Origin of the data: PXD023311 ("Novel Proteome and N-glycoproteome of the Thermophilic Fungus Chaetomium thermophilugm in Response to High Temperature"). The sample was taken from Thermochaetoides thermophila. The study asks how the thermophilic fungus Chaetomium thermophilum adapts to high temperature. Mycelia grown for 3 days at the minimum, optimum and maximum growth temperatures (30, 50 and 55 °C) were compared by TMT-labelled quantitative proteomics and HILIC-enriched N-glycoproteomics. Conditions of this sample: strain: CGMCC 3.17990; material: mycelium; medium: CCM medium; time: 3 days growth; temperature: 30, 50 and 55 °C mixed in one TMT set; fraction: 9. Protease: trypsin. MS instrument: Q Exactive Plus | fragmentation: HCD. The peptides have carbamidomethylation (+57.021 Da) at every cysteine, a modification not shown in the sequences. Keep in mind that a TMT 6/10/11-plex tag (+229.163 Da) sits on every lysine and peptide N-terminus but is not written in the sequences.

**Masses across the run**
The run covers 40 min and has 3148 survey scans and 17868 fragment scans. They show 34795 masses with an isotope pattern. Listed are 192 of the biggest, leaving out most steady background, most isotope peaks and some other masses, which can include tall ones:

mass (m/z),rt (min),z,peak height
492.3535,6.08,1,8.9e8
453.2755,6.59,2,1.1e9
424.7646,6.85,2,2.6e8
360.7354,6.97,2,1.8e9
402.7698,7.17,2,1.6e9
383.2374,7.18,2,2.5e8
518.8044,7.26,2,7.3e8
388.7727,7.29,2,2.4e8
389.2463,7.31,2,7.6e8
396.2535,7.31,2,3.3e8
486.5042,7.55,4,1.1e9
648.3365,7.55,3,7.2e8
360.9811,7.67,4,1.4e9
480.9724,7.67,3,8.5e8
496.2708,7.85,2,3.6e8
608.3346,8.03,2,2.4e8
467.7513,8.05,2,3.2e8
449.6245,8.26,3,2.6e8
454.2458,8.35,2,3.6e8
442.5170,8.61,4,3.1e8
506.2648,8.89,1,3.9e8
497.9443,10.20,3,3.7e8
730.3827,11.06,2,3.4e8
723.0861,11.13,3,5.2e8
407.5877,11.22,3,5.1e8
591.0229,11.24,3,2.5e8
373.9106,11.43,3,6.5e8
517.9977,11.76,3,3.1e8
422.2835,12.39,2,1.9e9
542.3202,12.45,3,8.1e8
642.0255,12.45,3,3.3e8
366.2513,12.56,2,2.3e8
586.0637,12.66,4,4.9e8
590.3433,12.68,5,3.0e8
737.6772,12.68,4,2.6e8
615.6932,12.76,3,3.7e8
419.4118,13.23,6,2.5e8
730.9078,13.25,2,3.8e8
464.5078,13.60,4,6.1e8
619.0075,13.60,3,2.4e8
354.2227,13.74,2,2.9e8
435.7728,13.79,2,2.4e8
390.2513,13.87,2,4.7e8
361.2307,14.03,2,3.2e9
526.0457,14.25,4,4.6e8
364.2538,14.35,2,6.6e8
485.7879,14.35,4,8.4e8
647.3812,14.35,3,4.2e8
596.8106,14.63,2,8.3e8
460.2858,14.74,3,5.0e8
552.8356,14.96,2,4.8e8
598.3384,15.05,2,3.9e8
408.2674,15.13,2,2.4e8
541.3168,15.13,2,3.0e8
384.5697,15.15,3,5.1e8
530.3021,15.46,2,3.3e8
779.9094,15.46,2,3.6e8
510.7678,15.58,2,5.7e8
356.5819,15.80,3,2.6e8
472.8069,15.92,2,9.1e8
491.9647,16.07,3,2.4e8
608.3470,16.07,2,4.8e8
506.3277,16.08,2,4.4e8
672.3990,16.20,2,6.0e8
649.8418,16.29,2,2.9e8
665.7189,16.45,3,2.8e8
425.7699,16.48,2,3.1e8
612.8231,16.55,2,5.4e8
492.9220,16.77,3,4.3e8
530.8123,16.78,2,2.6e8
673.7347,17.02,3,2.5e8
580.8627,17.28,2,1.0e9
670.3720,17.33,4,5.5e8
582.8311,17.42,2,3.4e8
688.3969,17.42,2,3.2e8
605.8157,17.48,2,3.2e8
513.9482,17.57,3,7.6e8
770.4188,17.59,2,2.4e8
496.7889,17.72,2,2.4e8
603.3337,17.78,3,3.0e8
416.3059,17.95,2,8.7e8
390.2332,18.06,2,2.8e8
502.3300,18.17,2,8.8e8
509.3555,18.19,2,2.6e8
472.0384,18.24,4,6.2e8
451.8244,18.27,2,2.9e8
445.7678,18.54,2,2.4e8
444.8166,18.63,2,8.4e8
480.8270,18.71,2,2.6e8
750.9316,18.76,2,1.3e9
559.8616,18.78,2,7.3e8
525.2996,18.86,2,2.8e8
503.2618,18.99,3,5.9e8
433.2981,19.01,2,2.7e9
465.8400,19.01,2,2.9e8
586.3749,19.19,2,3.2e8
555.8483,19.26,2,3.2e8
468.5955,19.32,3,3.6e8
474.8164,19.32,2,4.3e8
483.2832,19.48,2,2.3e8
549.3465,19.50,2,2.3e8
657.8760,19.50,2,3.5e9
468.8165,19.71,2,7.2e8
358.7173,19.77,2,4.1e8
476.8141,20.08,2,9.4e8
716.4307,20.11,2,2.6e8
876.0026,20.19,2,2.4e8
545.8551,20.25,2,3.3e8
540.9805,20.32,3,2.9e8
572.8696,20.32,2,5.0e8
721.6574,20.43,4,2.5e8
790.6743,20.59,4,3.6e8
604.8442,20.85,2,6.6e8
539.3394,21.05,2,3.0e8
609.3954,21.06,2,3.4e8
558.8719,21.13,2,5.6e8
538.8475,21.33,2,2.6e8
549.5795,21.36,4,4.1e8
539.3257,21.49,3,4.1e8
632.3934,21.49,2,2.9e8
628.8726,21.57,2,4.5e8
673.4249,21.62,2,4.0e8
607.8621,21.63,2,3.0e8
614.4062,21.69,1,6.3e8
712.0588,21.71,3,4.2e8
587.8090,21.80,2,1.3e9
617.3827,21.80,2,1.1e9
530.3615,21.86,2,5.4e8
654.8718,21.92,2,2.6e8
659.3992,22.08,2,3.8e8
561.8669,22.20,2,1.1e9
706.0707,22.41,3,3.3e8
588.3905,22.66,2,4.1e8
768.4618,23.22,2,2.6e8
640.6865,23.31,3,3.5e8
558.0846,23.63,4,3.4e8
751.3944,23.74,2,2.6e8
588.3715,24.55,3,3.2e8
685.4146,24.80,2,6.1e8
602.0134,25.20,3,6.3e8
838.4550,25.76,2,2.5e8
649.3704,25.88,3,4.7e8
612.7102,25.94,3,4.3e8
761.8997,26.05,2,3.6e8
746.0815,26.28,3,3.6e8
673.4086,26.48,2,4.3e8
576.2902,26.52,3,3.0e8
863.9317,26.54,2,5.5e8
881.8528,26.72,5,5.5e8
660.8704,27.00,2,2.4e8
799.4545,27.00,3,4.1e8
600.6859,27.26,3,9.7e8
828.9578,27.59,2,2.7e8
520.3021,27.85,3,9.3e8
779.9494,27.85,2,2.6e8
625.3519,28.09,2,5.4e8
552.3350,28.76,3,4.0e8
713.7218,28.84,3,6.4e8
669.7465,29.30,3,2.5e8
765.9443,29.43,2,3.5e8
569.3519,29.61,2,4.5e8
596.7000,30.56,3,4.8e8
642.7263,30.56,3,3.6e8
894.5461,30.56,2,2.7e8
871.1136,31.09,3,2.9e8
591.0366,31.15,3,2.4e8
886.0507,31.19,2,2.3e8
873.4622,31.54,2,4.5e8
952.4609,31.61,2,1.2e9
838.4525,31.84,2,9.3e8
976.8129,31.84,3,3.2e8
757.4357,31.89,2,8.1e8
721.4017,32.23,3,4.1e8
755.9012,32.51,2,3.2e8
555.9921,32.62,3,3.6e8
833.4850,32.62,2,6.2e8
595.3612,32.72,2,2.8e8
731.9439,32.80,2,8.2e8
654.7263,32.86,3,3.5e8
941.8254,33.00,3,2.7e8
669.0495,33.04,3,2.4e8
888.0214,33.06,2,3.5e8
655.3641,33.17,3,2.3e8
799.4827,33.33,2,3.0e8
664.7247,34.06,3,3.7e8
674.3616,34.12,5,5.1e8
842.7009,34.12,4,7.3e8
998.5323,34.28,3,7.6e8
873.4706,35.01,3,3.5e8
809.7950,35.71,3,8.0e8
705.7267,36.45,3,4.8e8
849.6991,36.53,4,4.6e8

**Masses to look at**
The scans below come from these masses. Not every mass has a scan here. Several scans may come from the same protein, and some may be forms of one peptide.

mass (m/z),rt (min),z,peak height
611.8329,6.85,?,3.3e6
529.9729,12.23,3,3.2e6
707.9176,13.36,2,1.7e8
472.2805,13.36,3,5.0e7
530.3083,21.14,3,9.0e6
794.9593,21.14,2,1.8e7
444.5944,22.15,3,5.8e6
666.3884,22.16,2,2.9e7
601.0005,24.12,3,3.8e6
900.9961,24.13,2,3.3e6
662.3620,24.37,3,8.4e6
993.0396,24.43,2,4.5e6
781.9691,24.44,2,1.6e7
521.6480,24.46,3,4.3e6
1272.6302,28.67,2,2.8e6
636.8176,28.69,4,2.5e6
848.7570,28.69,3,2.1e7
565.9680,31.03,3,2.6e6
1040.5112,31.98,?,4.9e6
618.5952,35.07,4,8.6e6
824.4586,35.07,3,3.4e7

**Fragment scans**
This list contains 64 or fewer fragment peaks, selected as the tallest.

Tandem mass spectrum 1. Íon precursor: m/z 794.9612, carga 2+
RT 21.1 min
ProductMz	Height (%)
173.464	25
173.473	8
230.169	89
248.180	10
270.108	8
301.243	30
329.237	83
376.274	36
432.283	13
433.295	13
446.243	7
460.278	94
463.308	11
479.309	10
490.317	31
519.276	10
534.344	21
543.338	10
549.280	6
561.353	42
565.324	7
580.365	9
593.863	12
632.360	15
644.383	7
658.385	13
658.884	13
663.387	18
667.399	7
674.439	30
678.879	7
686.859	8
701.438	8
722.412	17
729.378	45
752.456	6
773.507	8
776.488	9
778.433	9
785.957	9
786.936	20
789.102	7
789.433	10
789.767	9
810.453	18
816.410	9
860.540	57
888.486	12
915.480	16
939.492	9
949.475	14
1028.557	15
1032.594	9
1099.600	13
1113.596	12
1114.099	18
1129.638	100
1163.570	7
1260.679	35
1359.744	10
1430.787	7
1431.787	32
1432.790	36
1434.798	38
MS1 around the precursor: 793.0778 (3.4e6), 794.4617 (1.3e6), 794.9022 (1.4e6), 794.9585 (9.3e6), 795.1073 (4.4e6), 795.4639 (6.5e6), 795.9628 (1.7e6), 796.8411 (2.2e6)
Fragment ions:
y1 +K: 376.274
y2 +G: 433.295
y3 +G: 490.317
y4 +A: 561.353
y5 +I: 674.439
y6 +V: 773.507
y7 +S: 860.540
y9 +GD: 1032.594
y10 +P: 1129.638
y10++: 565.324
y11 +M: 1260.679
b1 +V: 329.237
b2 +M: 460.278
b5 +PGD: 729.378
b6 +S: 816.410
b7 +V: 915.480
b8 +I: 1028.557
b9 +A: 1099.600
a1: 301.243
a2: 432.283
prec-H2O++: 785.957
internal PGD: 270.108
whole tag: 230.169
Peptide: VMPGDSVIAGGK - near certain, 99%
Source protein: 5-methyltetrahydropteroyltriglutamate-homocysteine S-methyltransferase-like protein (CTHT_0007760, G0RYS8, Chaetomium thermophilum)

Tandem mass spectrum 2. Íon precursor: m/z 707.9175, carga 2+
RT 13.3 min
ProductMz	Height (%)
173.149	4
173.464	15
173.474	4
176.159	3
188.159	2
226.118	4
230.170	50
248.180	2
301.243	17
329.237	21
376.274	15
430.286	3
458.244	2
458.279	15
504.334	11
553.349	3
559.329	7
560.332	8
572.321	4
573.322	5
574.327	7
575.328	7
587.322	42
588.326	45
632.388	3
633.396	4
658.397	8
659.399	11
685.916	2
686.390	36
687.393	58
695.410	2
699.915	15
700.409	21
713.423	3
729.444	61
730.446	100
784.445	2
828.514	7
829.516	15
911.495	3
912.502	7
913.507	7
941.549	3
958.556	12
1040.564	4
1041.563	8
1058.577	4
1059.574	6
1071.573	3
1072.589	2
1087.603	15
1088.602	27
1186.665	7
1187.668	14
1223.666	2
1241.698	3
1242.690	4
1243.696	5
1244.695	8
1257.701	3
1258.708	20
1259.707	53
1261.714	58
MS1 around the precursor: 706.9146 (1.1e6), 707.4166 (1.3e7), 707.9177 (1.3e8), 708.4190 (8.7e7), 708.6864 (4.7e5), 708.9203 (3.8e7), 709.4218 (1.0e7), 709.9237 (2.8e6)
Fragment ions:
y1 +K: 376.274
y2 +Q: 504.334
y3 +Q: 632.388
y4 +P: 729.444
y5 +V: 828.514
b1 +V: 329.237
b2 +E: 458.279
b3 +E: 587.322
b4 +V: 686.390
b6 +PQ: 911.495
a1: 301.243
a2: 430.286
a3: 559.329
a4: 658.397
whole tag: 230.170
Peptide: VEEVPQQK - near certain, 99%
Source protein: Nascent polypeptide-associated complex subunit alpha (CTHT_0014480, G0S1Q9, Chaetomium thermophilum)

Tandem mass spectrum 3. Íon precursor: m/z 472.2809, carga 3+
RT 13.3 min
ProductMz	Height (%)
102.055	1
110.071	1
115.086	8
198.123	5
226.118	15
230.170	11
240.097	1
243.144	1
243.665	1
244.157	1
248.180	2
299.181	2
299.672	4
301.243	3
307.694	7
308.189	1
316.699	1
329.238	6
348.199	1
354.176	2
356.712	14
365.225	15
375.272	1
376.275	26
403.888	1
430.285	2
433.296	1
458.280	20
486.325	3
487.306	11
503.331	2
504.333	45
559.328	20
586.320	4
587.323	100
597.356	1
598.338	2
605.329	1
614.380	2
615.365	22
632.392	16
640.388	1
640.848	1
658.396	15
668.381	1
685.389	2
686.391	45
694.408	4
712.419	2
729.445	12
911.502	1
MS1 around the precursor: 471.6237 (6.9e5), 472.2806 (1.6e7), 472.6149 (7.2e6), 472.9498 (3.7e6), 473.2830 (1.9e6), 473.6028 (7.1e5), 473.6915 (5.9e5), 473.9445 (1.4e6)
The same neutral mass as scan 2, in a different charge state and at about the same time. Recurring here: scan 2's b2, b3, b4, b6, y1, y2, y3 and y4.
Fragment ions:
y1 +K: 376.275
y2 +Q: 504.333
y3 +Q: 632.392
y3++: 316.699
y4 +P: 729.445
y4++: 365.225
b1 +V: 329.238
b2 +E: 458.280
b3 +E: 587.323
b4 +V: 686.391
b6 +PQ: 911.502
y2-H2O: 486.325
y2-NH3: 487.306
y2-NH3++: 244.157
y3-H2O: 614.380
y3-NH3: 615.365
y3-NH3++: 308.189
y4-NH3: 712.419
y4-NH3++: 356.712
b4-H2O: 668.381
a1: 301.243
a2: 430.285
a3: 559.328
a4: 658.396
internal PQ-CO: 198.123
internal PQ: 226.118
internal PQQ: 354.176
immonium E: 102.055
whole tag: 230.170
Peptide: VEEVPQQK - near certain, 99%
Source protein: Nascent polypeptide-associated complex subunit alpha (CTHT_0014480, G0S1Q9, Chaetomium thermophilum)

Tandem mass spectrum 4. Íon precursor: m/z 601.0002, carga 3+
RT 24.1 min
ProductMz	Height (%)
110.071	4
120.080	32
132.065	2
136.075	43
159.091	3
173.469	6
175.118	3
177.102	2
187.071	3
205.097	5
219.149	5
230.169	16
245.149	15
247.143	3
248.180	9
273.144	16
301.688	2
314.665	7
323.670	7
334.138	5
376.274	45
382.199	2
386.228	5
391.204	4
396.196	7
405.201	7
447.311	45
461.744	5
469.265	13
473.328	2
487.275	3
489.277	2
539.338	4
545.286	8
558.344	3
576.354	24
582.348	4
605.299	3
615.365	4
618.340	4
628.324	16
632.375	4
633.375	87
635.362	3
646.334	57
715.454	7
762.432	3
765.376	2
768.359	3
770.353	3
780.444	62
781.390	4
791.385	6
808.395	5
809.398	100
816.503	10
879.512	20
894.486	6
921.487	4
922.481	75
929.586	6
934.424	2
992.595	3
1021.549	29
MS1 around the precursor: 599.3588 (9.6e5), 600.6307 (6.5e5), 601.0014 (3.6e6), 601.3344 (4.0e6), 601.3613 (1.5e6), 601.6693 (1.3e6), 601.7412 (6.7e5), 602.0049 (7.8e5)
Fragment ions:
y1 +K: 376.274
y2 +A: 447.311
y3 +E: 576.354
y4 +G: 633.375
y5 +F: 780.444
y6 +V: 879.512
y7 +I: 992.595
b3 +NSN: 545.286
b4 +T: 646.334
b5 +Y: 809.398
b6 +I: 922.481
b7 +V: 1021.549
y3-H2O: 558.344
y4-H2O: 615.365
y5-H2O: 762.432
b4-H2O: 628.324
b5-H2O: 791.385
a4: 618.340
a6: 894.486
internal FG-CO: 177.102
internal GE: 187.071
internal FG: 205.097
internal VF-CO: 219.149
internal VF: 247.143
internal FGE: 334.138
immonium F: 120.080
immonium Y: 136.075
whole tag: 230.169
Peptide: NSNTYIVFGEAK - near certain, 99%
Source protein: Nascent polypeptide-associated complex subunit alpha (CTHT_0014480, G0S1Q9, Chaetomium thermophilum)

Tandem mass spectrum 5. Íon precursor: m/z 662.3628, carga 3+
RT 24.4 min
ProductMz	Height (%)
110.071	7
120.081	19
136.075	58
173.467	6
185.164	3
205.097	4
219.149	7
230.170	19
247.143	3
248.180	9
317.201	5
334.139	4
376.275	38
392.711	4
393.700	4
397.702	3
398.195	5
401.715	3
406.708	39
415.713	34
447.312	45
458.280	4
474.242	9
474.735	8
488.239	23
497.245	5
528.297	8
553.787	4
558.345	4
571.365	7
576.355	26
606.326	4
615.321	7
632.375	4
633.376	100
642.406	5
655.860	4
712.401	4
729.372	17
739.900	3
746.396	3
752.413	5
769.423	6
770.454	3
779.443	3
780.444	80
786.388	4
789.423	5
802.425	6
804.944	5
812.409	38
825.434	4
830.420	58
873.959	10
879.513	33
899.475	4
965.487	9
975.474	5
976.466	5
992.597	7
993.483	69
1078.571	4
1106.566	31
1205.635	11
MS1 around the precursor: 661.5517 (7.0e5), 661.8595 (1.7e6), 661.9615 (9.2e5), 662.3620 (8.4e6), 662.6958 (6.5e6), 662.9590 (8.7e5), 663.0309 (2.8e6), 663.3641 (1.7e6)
Compared with scan 4, the neutral mass is about 184.09 Da heavier. Shared peaks include that scan's y1, y2, y3, y4, y5, y6 and y7. Shifted by that mass: scan 4's b3 to 729.372 (b5 here), b4 to 830.420 (b6 here), b5 to 993.483 (b7 here), b6 to 1106.566 (b8 here), b7 to 1205.635 (b9 here).
Fragment ions:
y1 +K: 376.275
y2 +A: 447.312
y3 +E: 576.355
y4 +G: 633.376
y5 +F: 780.444
y6 +V: 879.513
y7 +I: 992.597
b1 +S: 317.201
b3 +PN: 528.297
b5 +SN: 729.372
b6 +T: 830.420
b7 +Y: 993.483
b8 +I: 1106.566
b9 +V: 1205.635
y3-H2O: 558.345
b6-H2O: 812.409
b7-H2O: 975.474
a6: 802.425
a7: 965.487
a8: 1078.571
internal FG: 205.097
internal VF-CO: 219.149
internal VF: 247.143
internal FGE: 334.139
immonium F: 120.081
immonium Y: 136.075
whole tag: 230.170
Peptide: SPNSNTYIVFGEAK - near certain, 99%
Source protein: Nascent polypeptide-associated complex subunit alpha (CTHT_0014480, G0S1Q9, Chaetomium thermophilum)

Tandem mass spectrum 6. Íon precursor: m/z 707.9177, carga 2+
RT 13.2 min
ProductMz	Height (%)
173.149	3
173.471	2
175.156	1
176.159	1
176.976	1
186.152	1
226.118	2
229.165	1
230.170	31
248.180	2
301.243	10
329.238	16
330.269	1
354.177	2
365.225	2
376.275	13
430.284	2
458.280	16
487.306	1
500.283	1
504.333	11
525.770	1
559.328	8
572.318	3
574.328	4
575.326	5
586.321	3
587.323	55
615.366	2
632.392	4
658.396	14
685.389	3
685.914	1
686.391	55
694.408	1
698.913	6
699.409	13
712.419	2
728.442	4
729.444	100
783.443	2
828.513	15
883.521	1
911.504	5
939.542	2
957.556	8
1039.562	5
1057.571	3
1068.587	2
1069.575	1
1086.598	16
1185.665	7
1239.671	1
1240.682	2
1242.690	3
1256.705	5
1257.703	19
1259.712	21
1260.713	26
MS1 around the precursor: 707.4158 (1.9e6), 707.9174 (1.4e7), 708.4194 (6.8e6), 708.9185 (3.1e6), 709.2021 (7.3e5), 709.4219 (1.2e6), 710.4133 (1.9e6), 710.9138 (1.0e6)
Same neutral mass as scan 3, in a different charge state and at about the same time. Recurring here: that scan's b3, b4, b6, y1, y2, y3, y4 and y4++.
Fragment ions:
y1 +K: 376.275
y2 +Q: 504.333
y3 +Q: 632.392
y4 +P: 729.444
y4++: 365.225
y5 +V: 828.513
y6 +E: 957.556
y7 +E: 1086.598
b1 +V: 329.238
b2 +E: 458.280
b3 +E: 587.323
b4 +V: 686.391
b5 +P: 783.443
b6 +Q: 911.504
b7 +Q: 1039.562
y2-NH3: 487.306
y3-NH3: 615.366
y4-NH3: 712.419
y6-H2O: 939.542
y7-H2O: 1068.587
y7-NH3: 1069.575
a1: 301.243
a2: 430.284
a3: 559.328
a4: 658.396
prec-H2O++: 698.913
prec-NH3++: 699.409
internal PQ: 226.118
internal PQQ: 354.177
whole tag: 230.170
Peptide: VEEVPQQK - near certain, 99%
Source protein: Nascent polypeptide-associated complex subunit alpha (CTHT_0014480, G0S1Q9, Chaetomium thermophilum)

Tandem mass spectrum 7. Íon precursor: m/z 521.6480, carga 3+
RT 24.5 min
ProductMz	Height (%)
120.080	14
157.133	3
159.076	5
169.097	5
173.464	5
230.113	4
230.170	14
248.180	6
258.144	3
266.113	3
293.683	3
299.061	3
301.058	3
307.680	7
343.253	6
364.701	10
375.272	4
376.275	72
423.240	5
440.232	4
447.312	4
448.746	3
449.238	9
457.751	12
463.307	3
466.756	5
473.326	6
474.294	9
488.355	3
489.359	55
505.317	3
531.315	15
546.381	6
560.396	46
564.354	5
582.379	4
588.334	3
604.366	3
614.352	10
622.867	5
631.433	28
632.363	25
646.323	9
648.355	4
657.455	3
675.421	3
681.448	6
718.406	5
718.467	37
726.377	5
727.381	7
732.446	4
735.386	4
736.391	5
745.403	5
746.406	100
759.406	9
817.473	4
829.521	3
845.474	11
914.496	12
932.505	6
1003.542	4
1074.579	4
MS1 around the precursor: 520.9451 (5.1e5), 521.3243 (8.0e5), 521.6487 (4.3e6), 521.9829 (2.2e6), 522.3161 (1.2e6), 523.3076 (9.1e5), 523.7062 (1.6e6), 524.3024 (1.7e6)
Fragment ions:
y1 +K: 376.275
y2 +L: 489.359
y3 +A: 560.396
y4 +A: 631.433
y5 +S: 718.467
b1 +L: 343.253
b2 +M: 474.294
b3 +G: 531.315
b4 +T: 632.363
b5 +N: 746.406
b6 +V: 845.474
b7 +S: 932.505
b8 +A: 1003.542
b9 +A: 1074.579
b4-H2O: 614.352
b7-H2O: 914.496
a4: 604.366
a5: 718.406
a6: 817.473
internal GT: 159.076
internal SAA: 230.113
internal VSA: 258.144
whole tag: 230.170
Peptide: LMGTNVSAALK - near certain, 99%
Source protein: alpha-glucosidase (CTHT_0031850, G0S4V9, Chaetomium thermophilum)
Probable co-eluting peptide: AAPLVFPATSK (3+, m/z 520.66): y2 463.307, y3 564.354, b4 582.379, b5 681.448, y5 732.446

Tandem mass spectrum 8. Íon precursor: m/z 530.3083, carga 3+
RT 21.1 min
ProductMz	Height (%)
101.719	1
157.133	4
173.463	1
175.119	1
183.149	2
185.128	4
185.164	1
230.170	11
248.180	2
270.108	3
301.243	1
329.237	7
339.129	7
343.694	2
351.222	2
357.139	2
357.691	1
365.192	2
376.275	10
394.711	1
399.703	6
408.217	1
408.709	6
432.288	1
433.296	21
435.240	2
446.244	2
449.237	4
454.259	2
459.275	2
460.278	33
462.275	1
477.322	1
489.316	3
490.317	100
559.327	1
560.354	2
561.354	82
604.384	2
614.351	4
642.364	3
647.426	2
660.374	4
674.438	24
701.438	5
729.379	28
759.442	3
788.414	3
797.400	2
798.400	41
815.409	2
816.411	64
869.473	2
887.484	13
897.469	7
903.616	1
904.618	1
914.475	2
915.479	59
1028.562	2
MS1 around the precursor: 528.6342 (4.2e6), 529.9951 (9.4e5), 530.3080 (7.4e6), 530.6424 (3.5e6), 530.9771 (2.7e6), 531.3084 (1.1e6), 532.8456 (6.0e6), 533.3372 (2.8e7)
The same neutral mass as scan 1, in a different charge state and at about the same time. Recurring here: scan 1's b6, b7, b8, y1, y2, y3, y4 and y5.
Fragment ions:
y1 +K: 376.275
y2 +G: 433.296
y3 +G: 490.317
y4 +A: 561.354
y5 +I: 674.438
b1 +V: 329.237
b2 +M: 460.278
b4 +PG: 614.351
b5 +D: 729.379
b6 +S: 816.411
b7 +V: 915.479
b8 +I: 1028.562
b6-H2O: 798.400
b7-H2O: 897.469
a1: 301.243
a6: 788.414
a7: 887.484
internal IA-CO: 157.133
internal IA: 185.128
internal PGD: 270.108
internal PGDS: 357.139
whole tag: 230.170
Peptide: VMPGDSVIAGGK - near certain, 99%
Source protein: 5-methyltetrahydropteroyltriglutamate-homocysteine S-methyltransferase-like protein (CTHT_0007760, G0RYS8, Chaetomium thermophilum)

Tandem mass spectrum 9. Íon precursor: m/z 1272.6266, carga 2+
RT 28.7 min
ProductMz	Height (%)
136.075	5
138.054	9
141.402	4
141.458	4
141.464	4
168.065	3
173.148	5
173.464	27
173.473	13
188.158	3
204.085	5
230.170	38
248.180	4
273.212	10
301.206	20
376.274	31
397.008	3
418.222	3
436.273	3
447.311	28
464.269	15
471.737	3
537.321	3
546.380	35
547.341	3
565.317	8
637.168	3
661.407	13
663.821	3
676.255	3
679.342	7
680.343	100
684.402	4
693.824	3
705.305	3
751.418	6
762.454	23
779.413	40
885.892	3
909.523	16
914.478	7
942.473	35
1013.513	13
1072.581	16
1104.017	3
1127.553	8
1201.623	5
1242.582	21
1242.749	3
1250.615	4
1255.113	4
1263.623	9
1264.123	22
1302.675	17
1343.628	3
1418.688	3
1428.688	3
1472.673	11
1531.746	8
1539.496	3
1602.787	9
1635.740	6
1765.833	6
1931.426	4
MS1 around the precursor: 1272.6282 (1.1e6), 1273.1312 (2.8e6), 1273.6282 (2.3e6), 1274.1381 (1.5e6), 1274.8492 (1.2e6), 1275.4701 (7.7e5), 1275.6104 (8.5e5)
Fragment ions:
y1 +K: 376.274
y2 +A: 447.311
y3 +V: 546.380
y4 +D: 661.407
y5 +T: 762.454
y6 +F: 909.523
y7 +Y: 1072.581
y8 +E: 1201.623
y9 +T: 1302.675
y11 +ND: 1531.746
y12 +A: 1602.787
y13 +Y: 1765.833
b1 +A: 301.206
b2 +Y: 464.269
b3 +T: 565.317
b4 +D: 680.343
b5 +V: 779.413
b6 +Y: 942.473
b7 +A: 1013.513
b8 +N: 1127.553
b9 +D: 1242.582
b10 +T: 1343.628
b11 +E: 1472.673
b12 +Y: 1635.740
a1: 273.212
a2: 436.273
a3: 537.321
a5: 751.418
a6: 914.478
prec-H2O++: 1263.623
prec-NH3++: 1264.123
immonium Y: 136.075
whole tag: 230.170
Peptide: AYTDVYANDTEYFTDVAK - near certain, 99%
Source protein: 5-methyltetrahydropteroyltriglutamate-homocysteine S-methyltransferase-like protein (CTHT_0007760, G0RYS8, Chaetomium thermophilum)

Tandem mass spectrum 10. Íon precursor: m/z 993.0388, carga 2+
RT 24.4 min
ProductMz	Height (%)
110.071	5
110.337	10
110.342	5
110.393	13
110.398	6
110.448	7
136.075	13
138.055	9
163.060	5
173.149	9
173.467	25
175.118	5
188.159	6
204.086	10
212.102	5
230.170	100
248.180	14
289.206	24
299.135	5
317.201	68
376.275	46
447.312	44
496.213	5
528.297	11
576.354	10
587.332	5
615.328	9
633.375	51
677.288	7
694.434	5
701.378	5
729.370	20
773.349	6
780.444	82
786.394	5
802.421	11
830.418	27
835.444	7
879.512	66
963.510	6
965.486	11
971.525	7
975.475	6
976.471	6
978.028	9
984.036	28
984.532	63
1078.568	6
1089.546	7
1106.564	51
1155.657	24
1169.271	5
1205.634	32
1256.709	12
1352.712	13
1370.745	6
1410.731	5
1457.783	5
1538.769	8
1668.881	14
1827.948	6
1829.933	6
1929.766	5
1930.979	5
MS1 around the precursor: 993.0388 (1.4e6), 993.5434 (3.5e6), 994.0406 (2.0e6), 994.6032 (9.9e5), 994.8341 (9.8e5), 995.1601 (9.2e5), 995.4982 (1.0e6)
The same neutral mass as scan 5, in a different charge state and at about the same time. Recurring here: scan 5's b8, b9, y1, y2, y3, y4, y5 and y6.
Fragment ions:
y1 +K: 376.275
y2 +A: 447.312
y3 +E: 576.354
y4 +G: 633.375
y5 +F: 780.444
y6 +V: 879.512
y8 +YI: 1155.657
y9 +T: 1256.709
y10 +N: 1370.745
y11 +S: 1457.783
y13 +PN: 1668.881
b1 +S: 317.201
b3 +PN: 528.297
b4 +S: 615.328
b5 +N: 729.370
b6 +T: 830.418
b8 +YI: 1106.564
b9 +V: 1205.634
b10 +F: 1352.712
b12 +GE: 1538.769
b7-H2O: 975.475
b8-NH3: 1089.546
a1: 289.206
a4: 587.332
a5: 701.378
a6: 802.421
a8: 1078.568
prec-H2O++: 984.036
prec-NH3++: 984.532
internal PN: 212.102
internal PNS: 299.135
internal PNSNTY: 677.288
immonium Y: 136.075
whole tag: 230.170
b7-H2O iso1: 976.471
Peptide: SPNSNTYIVFGEAK - near certain, 99%
Source protein: Nascent polypeptide-associated complex subunit alpha (CTHT_0014480, G0S1Q9, Chaetomium thermophilum)

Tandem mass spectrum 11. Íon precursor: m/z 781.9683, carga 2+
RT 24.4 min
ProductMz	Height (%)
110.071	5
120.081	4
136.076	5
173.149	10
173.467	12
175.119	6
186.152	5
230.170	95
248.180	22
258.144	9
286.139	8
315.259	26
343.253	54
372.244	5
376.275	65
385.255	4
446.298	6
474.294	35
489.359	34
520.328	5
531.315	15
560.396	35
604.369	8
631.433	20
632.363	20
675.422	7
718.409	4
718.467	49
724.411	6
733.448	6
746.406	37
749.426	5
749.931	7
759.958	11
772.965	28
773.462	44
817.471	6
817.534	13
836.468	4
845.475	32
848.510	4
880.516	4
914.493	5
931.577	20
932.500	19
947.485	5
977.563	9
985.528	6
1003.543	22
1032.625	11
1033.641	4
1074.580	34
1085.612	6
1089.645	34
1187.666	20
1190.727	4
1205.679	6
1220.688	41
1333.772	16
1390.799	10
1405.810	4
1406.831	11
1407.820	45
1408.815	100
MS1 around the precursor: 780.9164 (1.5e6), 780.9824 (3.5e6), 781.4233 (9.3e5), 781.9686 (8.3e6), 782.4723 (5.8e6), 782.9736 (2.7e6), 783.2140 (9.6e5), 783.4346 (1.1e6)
The same neutral mass as scan 7, in a different charge state and at about the same time. Shared peaks include that scan's b7, b8, b9, y1, y2, y3, y4 and y5.
Fragment ions:
y1 +K: 376.275
y2 +L: 489.359
y3 +A: 560.396
y4 +A: 631.433
y5 +S: 718.467
y6 +V: 817.534
y7 +N: 931.577
y8 +T: 1032.625
y9 +G: 1089.645
y10 +M: 1220.688
b1 +L: 343.253
b2 +M: 474.294
b3 +G: 531.315
b4 +T: 632.363
b5 +N: 746.406
b6 +V: 845.475
b7 +S: 932.500
b8 +A: 1003.543
b9 +A: 1074.580
b10 +L: 1187.666
b7-H2O: 914.493
b8-H2O: 985.528
a1: 315.259
a2: 446.298
a4: 604.369
a5: 718.409
prec-H2O++: 772.965
prec-NH3++: 773.462
internal VSA: 258.144
whole tag: 230.170
Peptide: LMGTNVSAALK - near certain, 99%
Source protein: alpha-glucosidase (CTHT_0031850, G0S4V9, Chaetomium thermophilum)

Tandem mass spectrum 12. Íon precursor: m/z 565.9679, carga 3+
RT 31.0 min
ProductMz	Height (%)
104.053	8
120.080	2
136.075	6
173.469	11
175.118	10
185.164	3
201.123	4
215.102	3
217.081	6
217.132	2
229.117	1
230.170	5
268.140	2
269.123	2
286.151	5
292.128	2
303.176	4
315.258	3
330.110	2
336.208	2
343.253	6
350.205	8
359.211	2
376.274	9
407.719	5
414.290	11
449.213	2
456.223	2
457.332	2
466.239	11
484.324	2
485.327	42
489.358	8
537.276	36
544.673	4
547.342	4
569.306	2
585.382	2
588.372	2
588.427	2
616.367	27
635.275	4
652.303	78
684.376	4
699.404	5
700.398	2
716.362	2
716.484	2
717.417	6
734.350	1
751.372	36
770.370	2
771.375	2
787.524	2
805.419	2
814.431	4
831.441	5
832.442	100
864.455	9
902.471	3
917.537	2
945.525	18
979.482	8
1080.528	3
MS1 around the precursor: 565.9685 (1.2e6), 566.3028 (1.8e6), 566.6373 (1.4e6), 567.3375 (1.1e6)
Fragment ions:
y1 +R: 175.118
y2 +Q: 303.176
y3 +Y: 466.239
y4 +A: 537.276
y5 +D: 652.303
y6 +V: 751.372
y7 +L: 864.455
y8 +D: 979.482
y9 +T: 1080.528
b1 +I: 343.253
b2 +A: 414.290
b3 +A: 485.327
b4 +M: 616.367
b5 +T: 717.417
b6 +D: 832.442
b7 +L: 945.525
y2-NH3: 286.151
y3-NH3: 449.213
y5-NH3: 635.275
y6-NH3: 734.350
b5-H2O: 699.404
b6-H2O: 814.431
a1: 315.258
a3: 457.332
a4: 588.372
internal DL-CO: 201.123
internal VD: 215.102
internal TD: 217.081
internal DL: 229.117
internal YQ: 292.128
immonium M: 104.053
immonium Y: 136.075
whole tag: 230.170
Peptide: IAAMTDLVDAYQR - near certain, 99%
Source protein: COP9 signalosome complex subunit 2 (CTHT_0001200, G0RZ03, Chaetomium thermophilum)

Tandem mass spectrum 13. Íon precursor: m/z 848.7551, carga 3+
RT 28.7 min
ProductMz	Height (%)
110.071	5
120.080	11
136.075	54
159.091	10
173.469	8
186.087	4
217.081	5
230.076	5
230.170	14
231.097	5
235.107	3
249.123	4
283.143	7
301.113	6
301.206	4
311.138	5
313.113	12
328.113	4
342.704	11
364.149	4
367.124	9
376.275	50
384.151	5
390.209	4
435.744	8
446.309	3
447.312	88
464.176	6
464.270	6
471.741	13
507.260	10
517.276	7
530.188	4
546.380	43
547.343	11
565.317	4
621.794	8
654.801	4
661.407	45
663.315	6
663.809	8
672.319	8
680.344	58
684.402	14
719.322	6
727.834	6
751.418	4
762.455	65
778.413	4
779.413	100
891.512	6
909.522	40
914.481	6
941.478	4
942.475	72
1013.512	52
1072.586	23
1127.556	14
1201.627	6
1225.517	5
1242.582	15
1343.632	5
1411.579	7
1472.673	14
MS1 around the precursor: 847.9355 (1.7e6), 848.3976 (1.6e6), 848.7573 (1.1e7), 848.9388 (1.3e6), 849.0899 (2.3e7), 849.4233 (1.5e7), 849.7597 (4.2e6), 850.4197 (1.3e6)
The same neutral mass as scan 9, in a different charge state and at about the same time. Recurring here: that scan's y1, y2, y3, y4, y5, y6, y7 and y8.
Fragment ions:
y1 +K: 376.275
y2 +A: 447.312
y3 +V: 546.380
y4 +D: 661.407
y5 +T: 762.455
y6 +F: 909.522
y7 +Y: 1072.586
y8 +E: 1201.627
b1 +A: 301.206
b2 +Y: 464.270
b3 +T: 565.317
b4 +D: 680.344
b5 +V: 779.413
b6 +Y: 942.475
b7 +A: 1013.512
b8 +N: 1127.556
b9 +D: 1242.582
b10 +T: 1343.632
b11 +E: 1472.673
y6-H2O: 891.512
a5: 751.418
a6: 914.481
internal AN: 186.087
internal TD: 217.081
internal ND: 230.076
internal TE: 231.097
internal YA: 235.107
internal FT: 249.123
internal YF-CO: 283.143
internal AND: 301.113
internal YF: 311.138
internal FTD: 364.149
internal YAND: 464.176
immonium F: 120.080
immonium Y: 136.075
whole tag: 230.170
Peptide: AYTDVYANDTEYFTDVAK - near certain, 99%
Source protein: 5-methyltetrahydropteroyltriglutamate-homocysteine S-methyltransferase-like protein (CTHT_0007760, G0RYS8, Chaetomium thermophilum)

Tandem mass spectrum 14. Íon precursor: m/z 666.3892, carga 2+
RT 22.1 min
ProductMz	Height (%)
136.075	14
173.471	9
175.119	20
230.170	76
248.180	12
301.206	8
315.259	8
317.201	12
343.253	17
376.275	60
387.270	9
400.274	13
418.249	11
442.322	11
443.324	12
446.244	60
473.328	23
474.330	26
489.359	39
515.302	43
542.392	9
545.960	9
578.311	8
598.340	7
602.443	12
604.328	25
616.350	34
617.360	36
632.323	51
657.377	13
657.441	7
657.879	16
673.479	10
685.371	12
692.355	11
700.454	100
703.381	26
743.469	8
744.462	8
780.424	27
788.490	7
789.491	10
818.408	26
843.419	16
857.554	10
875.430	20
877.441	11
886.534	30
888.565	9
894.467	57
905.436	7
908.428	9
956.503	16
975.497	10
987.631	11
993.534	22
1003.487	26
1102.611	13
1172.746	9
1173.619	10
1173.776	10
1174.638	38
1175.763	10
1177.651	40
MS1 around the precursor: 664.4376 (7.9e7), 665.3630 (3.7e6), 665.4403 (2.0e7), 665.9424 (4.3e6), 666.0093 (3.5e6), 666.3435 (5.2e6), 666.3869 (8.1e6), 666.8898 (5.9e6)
Fragment ions:
y1 +K: 376.275
y2 +I: 489.359
y4 +PN: 700.454
y5 +W: 886.534
b1 +S: 317.201
b2 +E: 446.244
b3 +W: 632.323
b5 +PN: 843.419
b6 +I: 956.503
a2: 418.249
a3: 604.328
prec-H2O++: 657.377
prec-NH3++: 657.879
whole tag: 230.170
Peptide: SEWPNIK - near certain, 98%
Source protein: 5-methyltetrahydropteroyltriglutamate-homocysteine S-methyltransferase-like protein (CTHT_0007760, G0RYS8, Chaetomium thermophilum)

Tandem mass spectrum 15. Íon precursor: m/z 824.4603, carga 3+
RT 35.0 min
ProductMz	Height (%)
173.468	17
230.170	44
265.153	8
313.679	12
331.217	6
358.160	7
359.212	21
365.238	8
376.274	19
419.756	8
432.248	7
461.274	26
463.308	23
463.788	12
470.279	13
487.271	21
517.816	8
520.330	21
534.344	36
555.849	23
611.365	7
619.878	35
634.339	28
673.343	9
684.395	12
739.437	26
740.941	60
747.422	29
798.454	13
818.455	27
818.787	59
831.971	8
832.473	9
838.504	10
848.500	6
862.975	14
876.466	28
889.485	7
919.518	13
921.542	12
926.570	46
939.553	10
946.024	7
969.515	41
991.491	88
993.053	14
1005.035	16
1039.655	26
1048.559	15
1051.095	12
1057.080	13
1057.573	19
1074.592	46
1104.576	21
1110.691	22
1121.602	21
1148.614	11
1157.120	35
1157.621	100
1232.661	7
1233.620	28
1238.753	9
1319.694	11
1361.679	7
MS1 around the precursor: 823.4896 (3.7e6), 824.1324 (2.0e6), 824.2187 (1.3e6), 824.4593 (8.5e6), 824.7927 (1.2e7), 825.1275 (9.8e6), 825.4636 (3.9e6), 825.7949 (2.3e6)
Fragment ions:
y7: 848.500
y9 +PE: 1074.592
y11 +SA: 1232.661
y12 +S: 1319.694
b2 +MA: 432.248
b5 +PPL: 739.437
b6 +V: 838.504
b7 +T: 939.553
y9-NH3: 1057.573
b7-H2O: 921.542
prec-NH3+++: 818.455
whole tag: 230.170
prec-NH3+++ iso1: 818.787
Peptide: MAPPLVTLVSSAPEVQYVALR via the M+1 peak - very likely, 90%
Source protein: AP complex subunit beta (CTHT_0019150, G0S302, Chaetomium thermophilum)

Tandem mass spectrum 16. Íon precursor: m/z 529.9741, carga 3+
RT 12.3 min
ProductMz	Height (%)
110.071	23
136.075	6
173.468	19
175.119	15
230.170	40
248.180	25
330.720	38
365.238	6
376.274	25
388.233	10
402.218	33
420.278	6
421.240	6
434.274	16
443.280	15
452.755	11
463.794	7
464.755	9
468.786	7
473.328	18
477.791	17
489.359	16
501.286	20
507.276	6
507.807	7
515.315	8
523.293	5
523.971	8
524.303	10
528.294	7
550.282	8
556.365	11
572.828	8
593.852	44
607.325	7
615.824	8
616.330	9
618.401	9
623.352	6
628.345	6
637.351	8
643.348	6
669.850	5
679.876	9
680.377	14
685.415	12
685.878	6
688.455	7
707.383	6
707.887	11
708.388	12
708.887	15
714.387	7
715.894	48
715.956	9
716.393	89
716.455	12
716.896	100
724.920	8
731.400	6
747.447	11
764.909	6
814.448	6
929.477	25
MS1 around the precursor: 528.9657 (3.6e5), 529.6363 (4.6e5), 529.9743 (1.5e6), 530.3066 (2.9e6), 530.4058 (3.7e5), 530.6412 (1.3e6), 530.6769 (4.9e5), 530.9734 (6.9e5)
Fragment ions:
y1 +K: 376.274
y2 +L: 489.359
y3 +E: 618.401
y4 +E: 747.447
y8++: 593.852
b2 +GD: 402.218
b3 +V: 501.286
b6++ +PSR: 421.240
b8++ +EE: 550.282
prec-H2O+++: 523.971
prec-NH3+++: 524.303
whole tag: 230.170
Peptide: GDVPSREELK - very likely, 90%
Source protein: Kinase (CTHT_0007120, G0RYL5, Chaetomium thermophilum)

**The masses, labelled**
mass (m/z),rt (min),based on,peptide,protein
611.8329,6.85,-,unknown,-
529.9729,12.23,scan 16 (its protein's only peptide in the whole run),GDVPSREELK,Kinase (G0RYL5) (rests on one peptide)
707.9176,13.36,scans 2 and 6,VEEVPQQK,Nascent polypeptide-associated complex subunit alpha (G0S1Q9)
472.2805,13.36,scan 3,VEEVPQQK,Nascent polypeptide-associated complex subunit alpha (G0S1Q9)
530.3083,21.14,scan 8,VMPGDSVIAGGK,5-methyltetrahydropteroyltriglutamate-homocysteine S-methyltransferase-like protein (G0RYS8)
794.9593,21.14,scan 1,VMPGDSVIAGGK,5-methyltetrahydropteroyltriglutamate-homocysteine S-methyltransferase-like protein (G0RYS8)
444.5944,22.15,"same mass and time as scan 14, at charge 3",SEWPNIK,5-methyltetrahydropteroyltriglutamate-homocysteine S-methyltransferase-like protein (G0RYS8)
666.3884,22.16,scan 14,SEWPNIK,5-methyltetrahydropteroyltriglutamate-homocysteine S-methyltransferase-like protein (G0RYS8)
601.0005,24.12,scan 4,NSNTYIVFGEAK,Nascent polypeptide-associated complex subunit alpha (G0S1Q9)
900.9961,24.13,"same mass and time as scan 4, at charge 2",NSNTYIVFGEAK,Nascent polypeptide-associated complex subunit alpha (G0S1Q9)
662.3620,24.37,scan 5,SPNSNTYIVFGEAK,Nascent polypeptide-associated complex subunit alpha (G0S1Q9)
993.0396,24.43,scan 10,SPNSNTYIVFGEAK,Nascent polypeptide-associated complex subunit alpha (G0S1Q9)
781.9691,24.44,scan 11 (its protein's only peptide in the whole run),LMGTNVSAALK,alpha-glucosidase (G0S4V9) (rests on one peptide)
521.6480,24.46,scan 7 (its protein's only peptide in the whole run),LMGTNVSAALK,alpha-glucosidase (G0S4V9) (rests on one peptide)
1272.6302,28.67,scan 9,AYTDVYANDTEYFTDVAK,5-methyltetrahydropteroyltriglutamate-homocysteine S-methyltransferase-like protein (G0RYS8)
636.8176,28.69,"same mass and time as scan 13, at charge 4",AYTDVYANDTEYFTDVAK,5-methyltetrahydropteroyltriglutamate-homocysteine S-methyltransferase-like protein (G0RYS8)
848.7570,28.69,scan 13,AYTDVYANDTEYFTDVAK,5-methyltetrahydropteroyltriglutamate-homocysteine S-methyltransferase-like protein (G0RYS8)
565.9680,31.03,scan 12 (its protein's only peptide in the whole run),IAAMTDLVDAYQR,COP9 signalosome complex subunit 2 (G0RZ03) (rests on one peptide)
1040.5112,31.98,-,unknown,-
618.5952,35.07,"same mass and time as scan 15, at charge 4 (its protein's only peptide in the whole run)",MAPPLVTLVSSAPEVQYVALR via the M+1 peak,AP complex subunit beta (G0S302) (rests on one peptide)
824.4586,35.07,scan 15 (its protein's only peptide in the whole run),MAPPLVTLVSSAPEVQYVALR via the M+1 peak,AP complex subunit beta (G0S302) (rests on one peptide)

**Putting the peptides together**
- Scans 1, 8, 9, 13 and 14: 3 peptides of 5-methyltetrahydropteroyltriglutamate-homocysteine S-methyltransferase-like protein (CTHT_0007760, G0RYS8, Chaetomium thermophilum). These scans cover residues 109-120, 145-151 and 169-186 of its 401 residues.
- Scans 2, 3, 4, 5, 6 and 10: 3 peptides of Nascent polypeptide-associated complex subunit alpha (CTHT_0014480, G0S1Q9, Chaetomium thermophilum). These scans cover residues 6-13 and 97-110 of its 202 residues.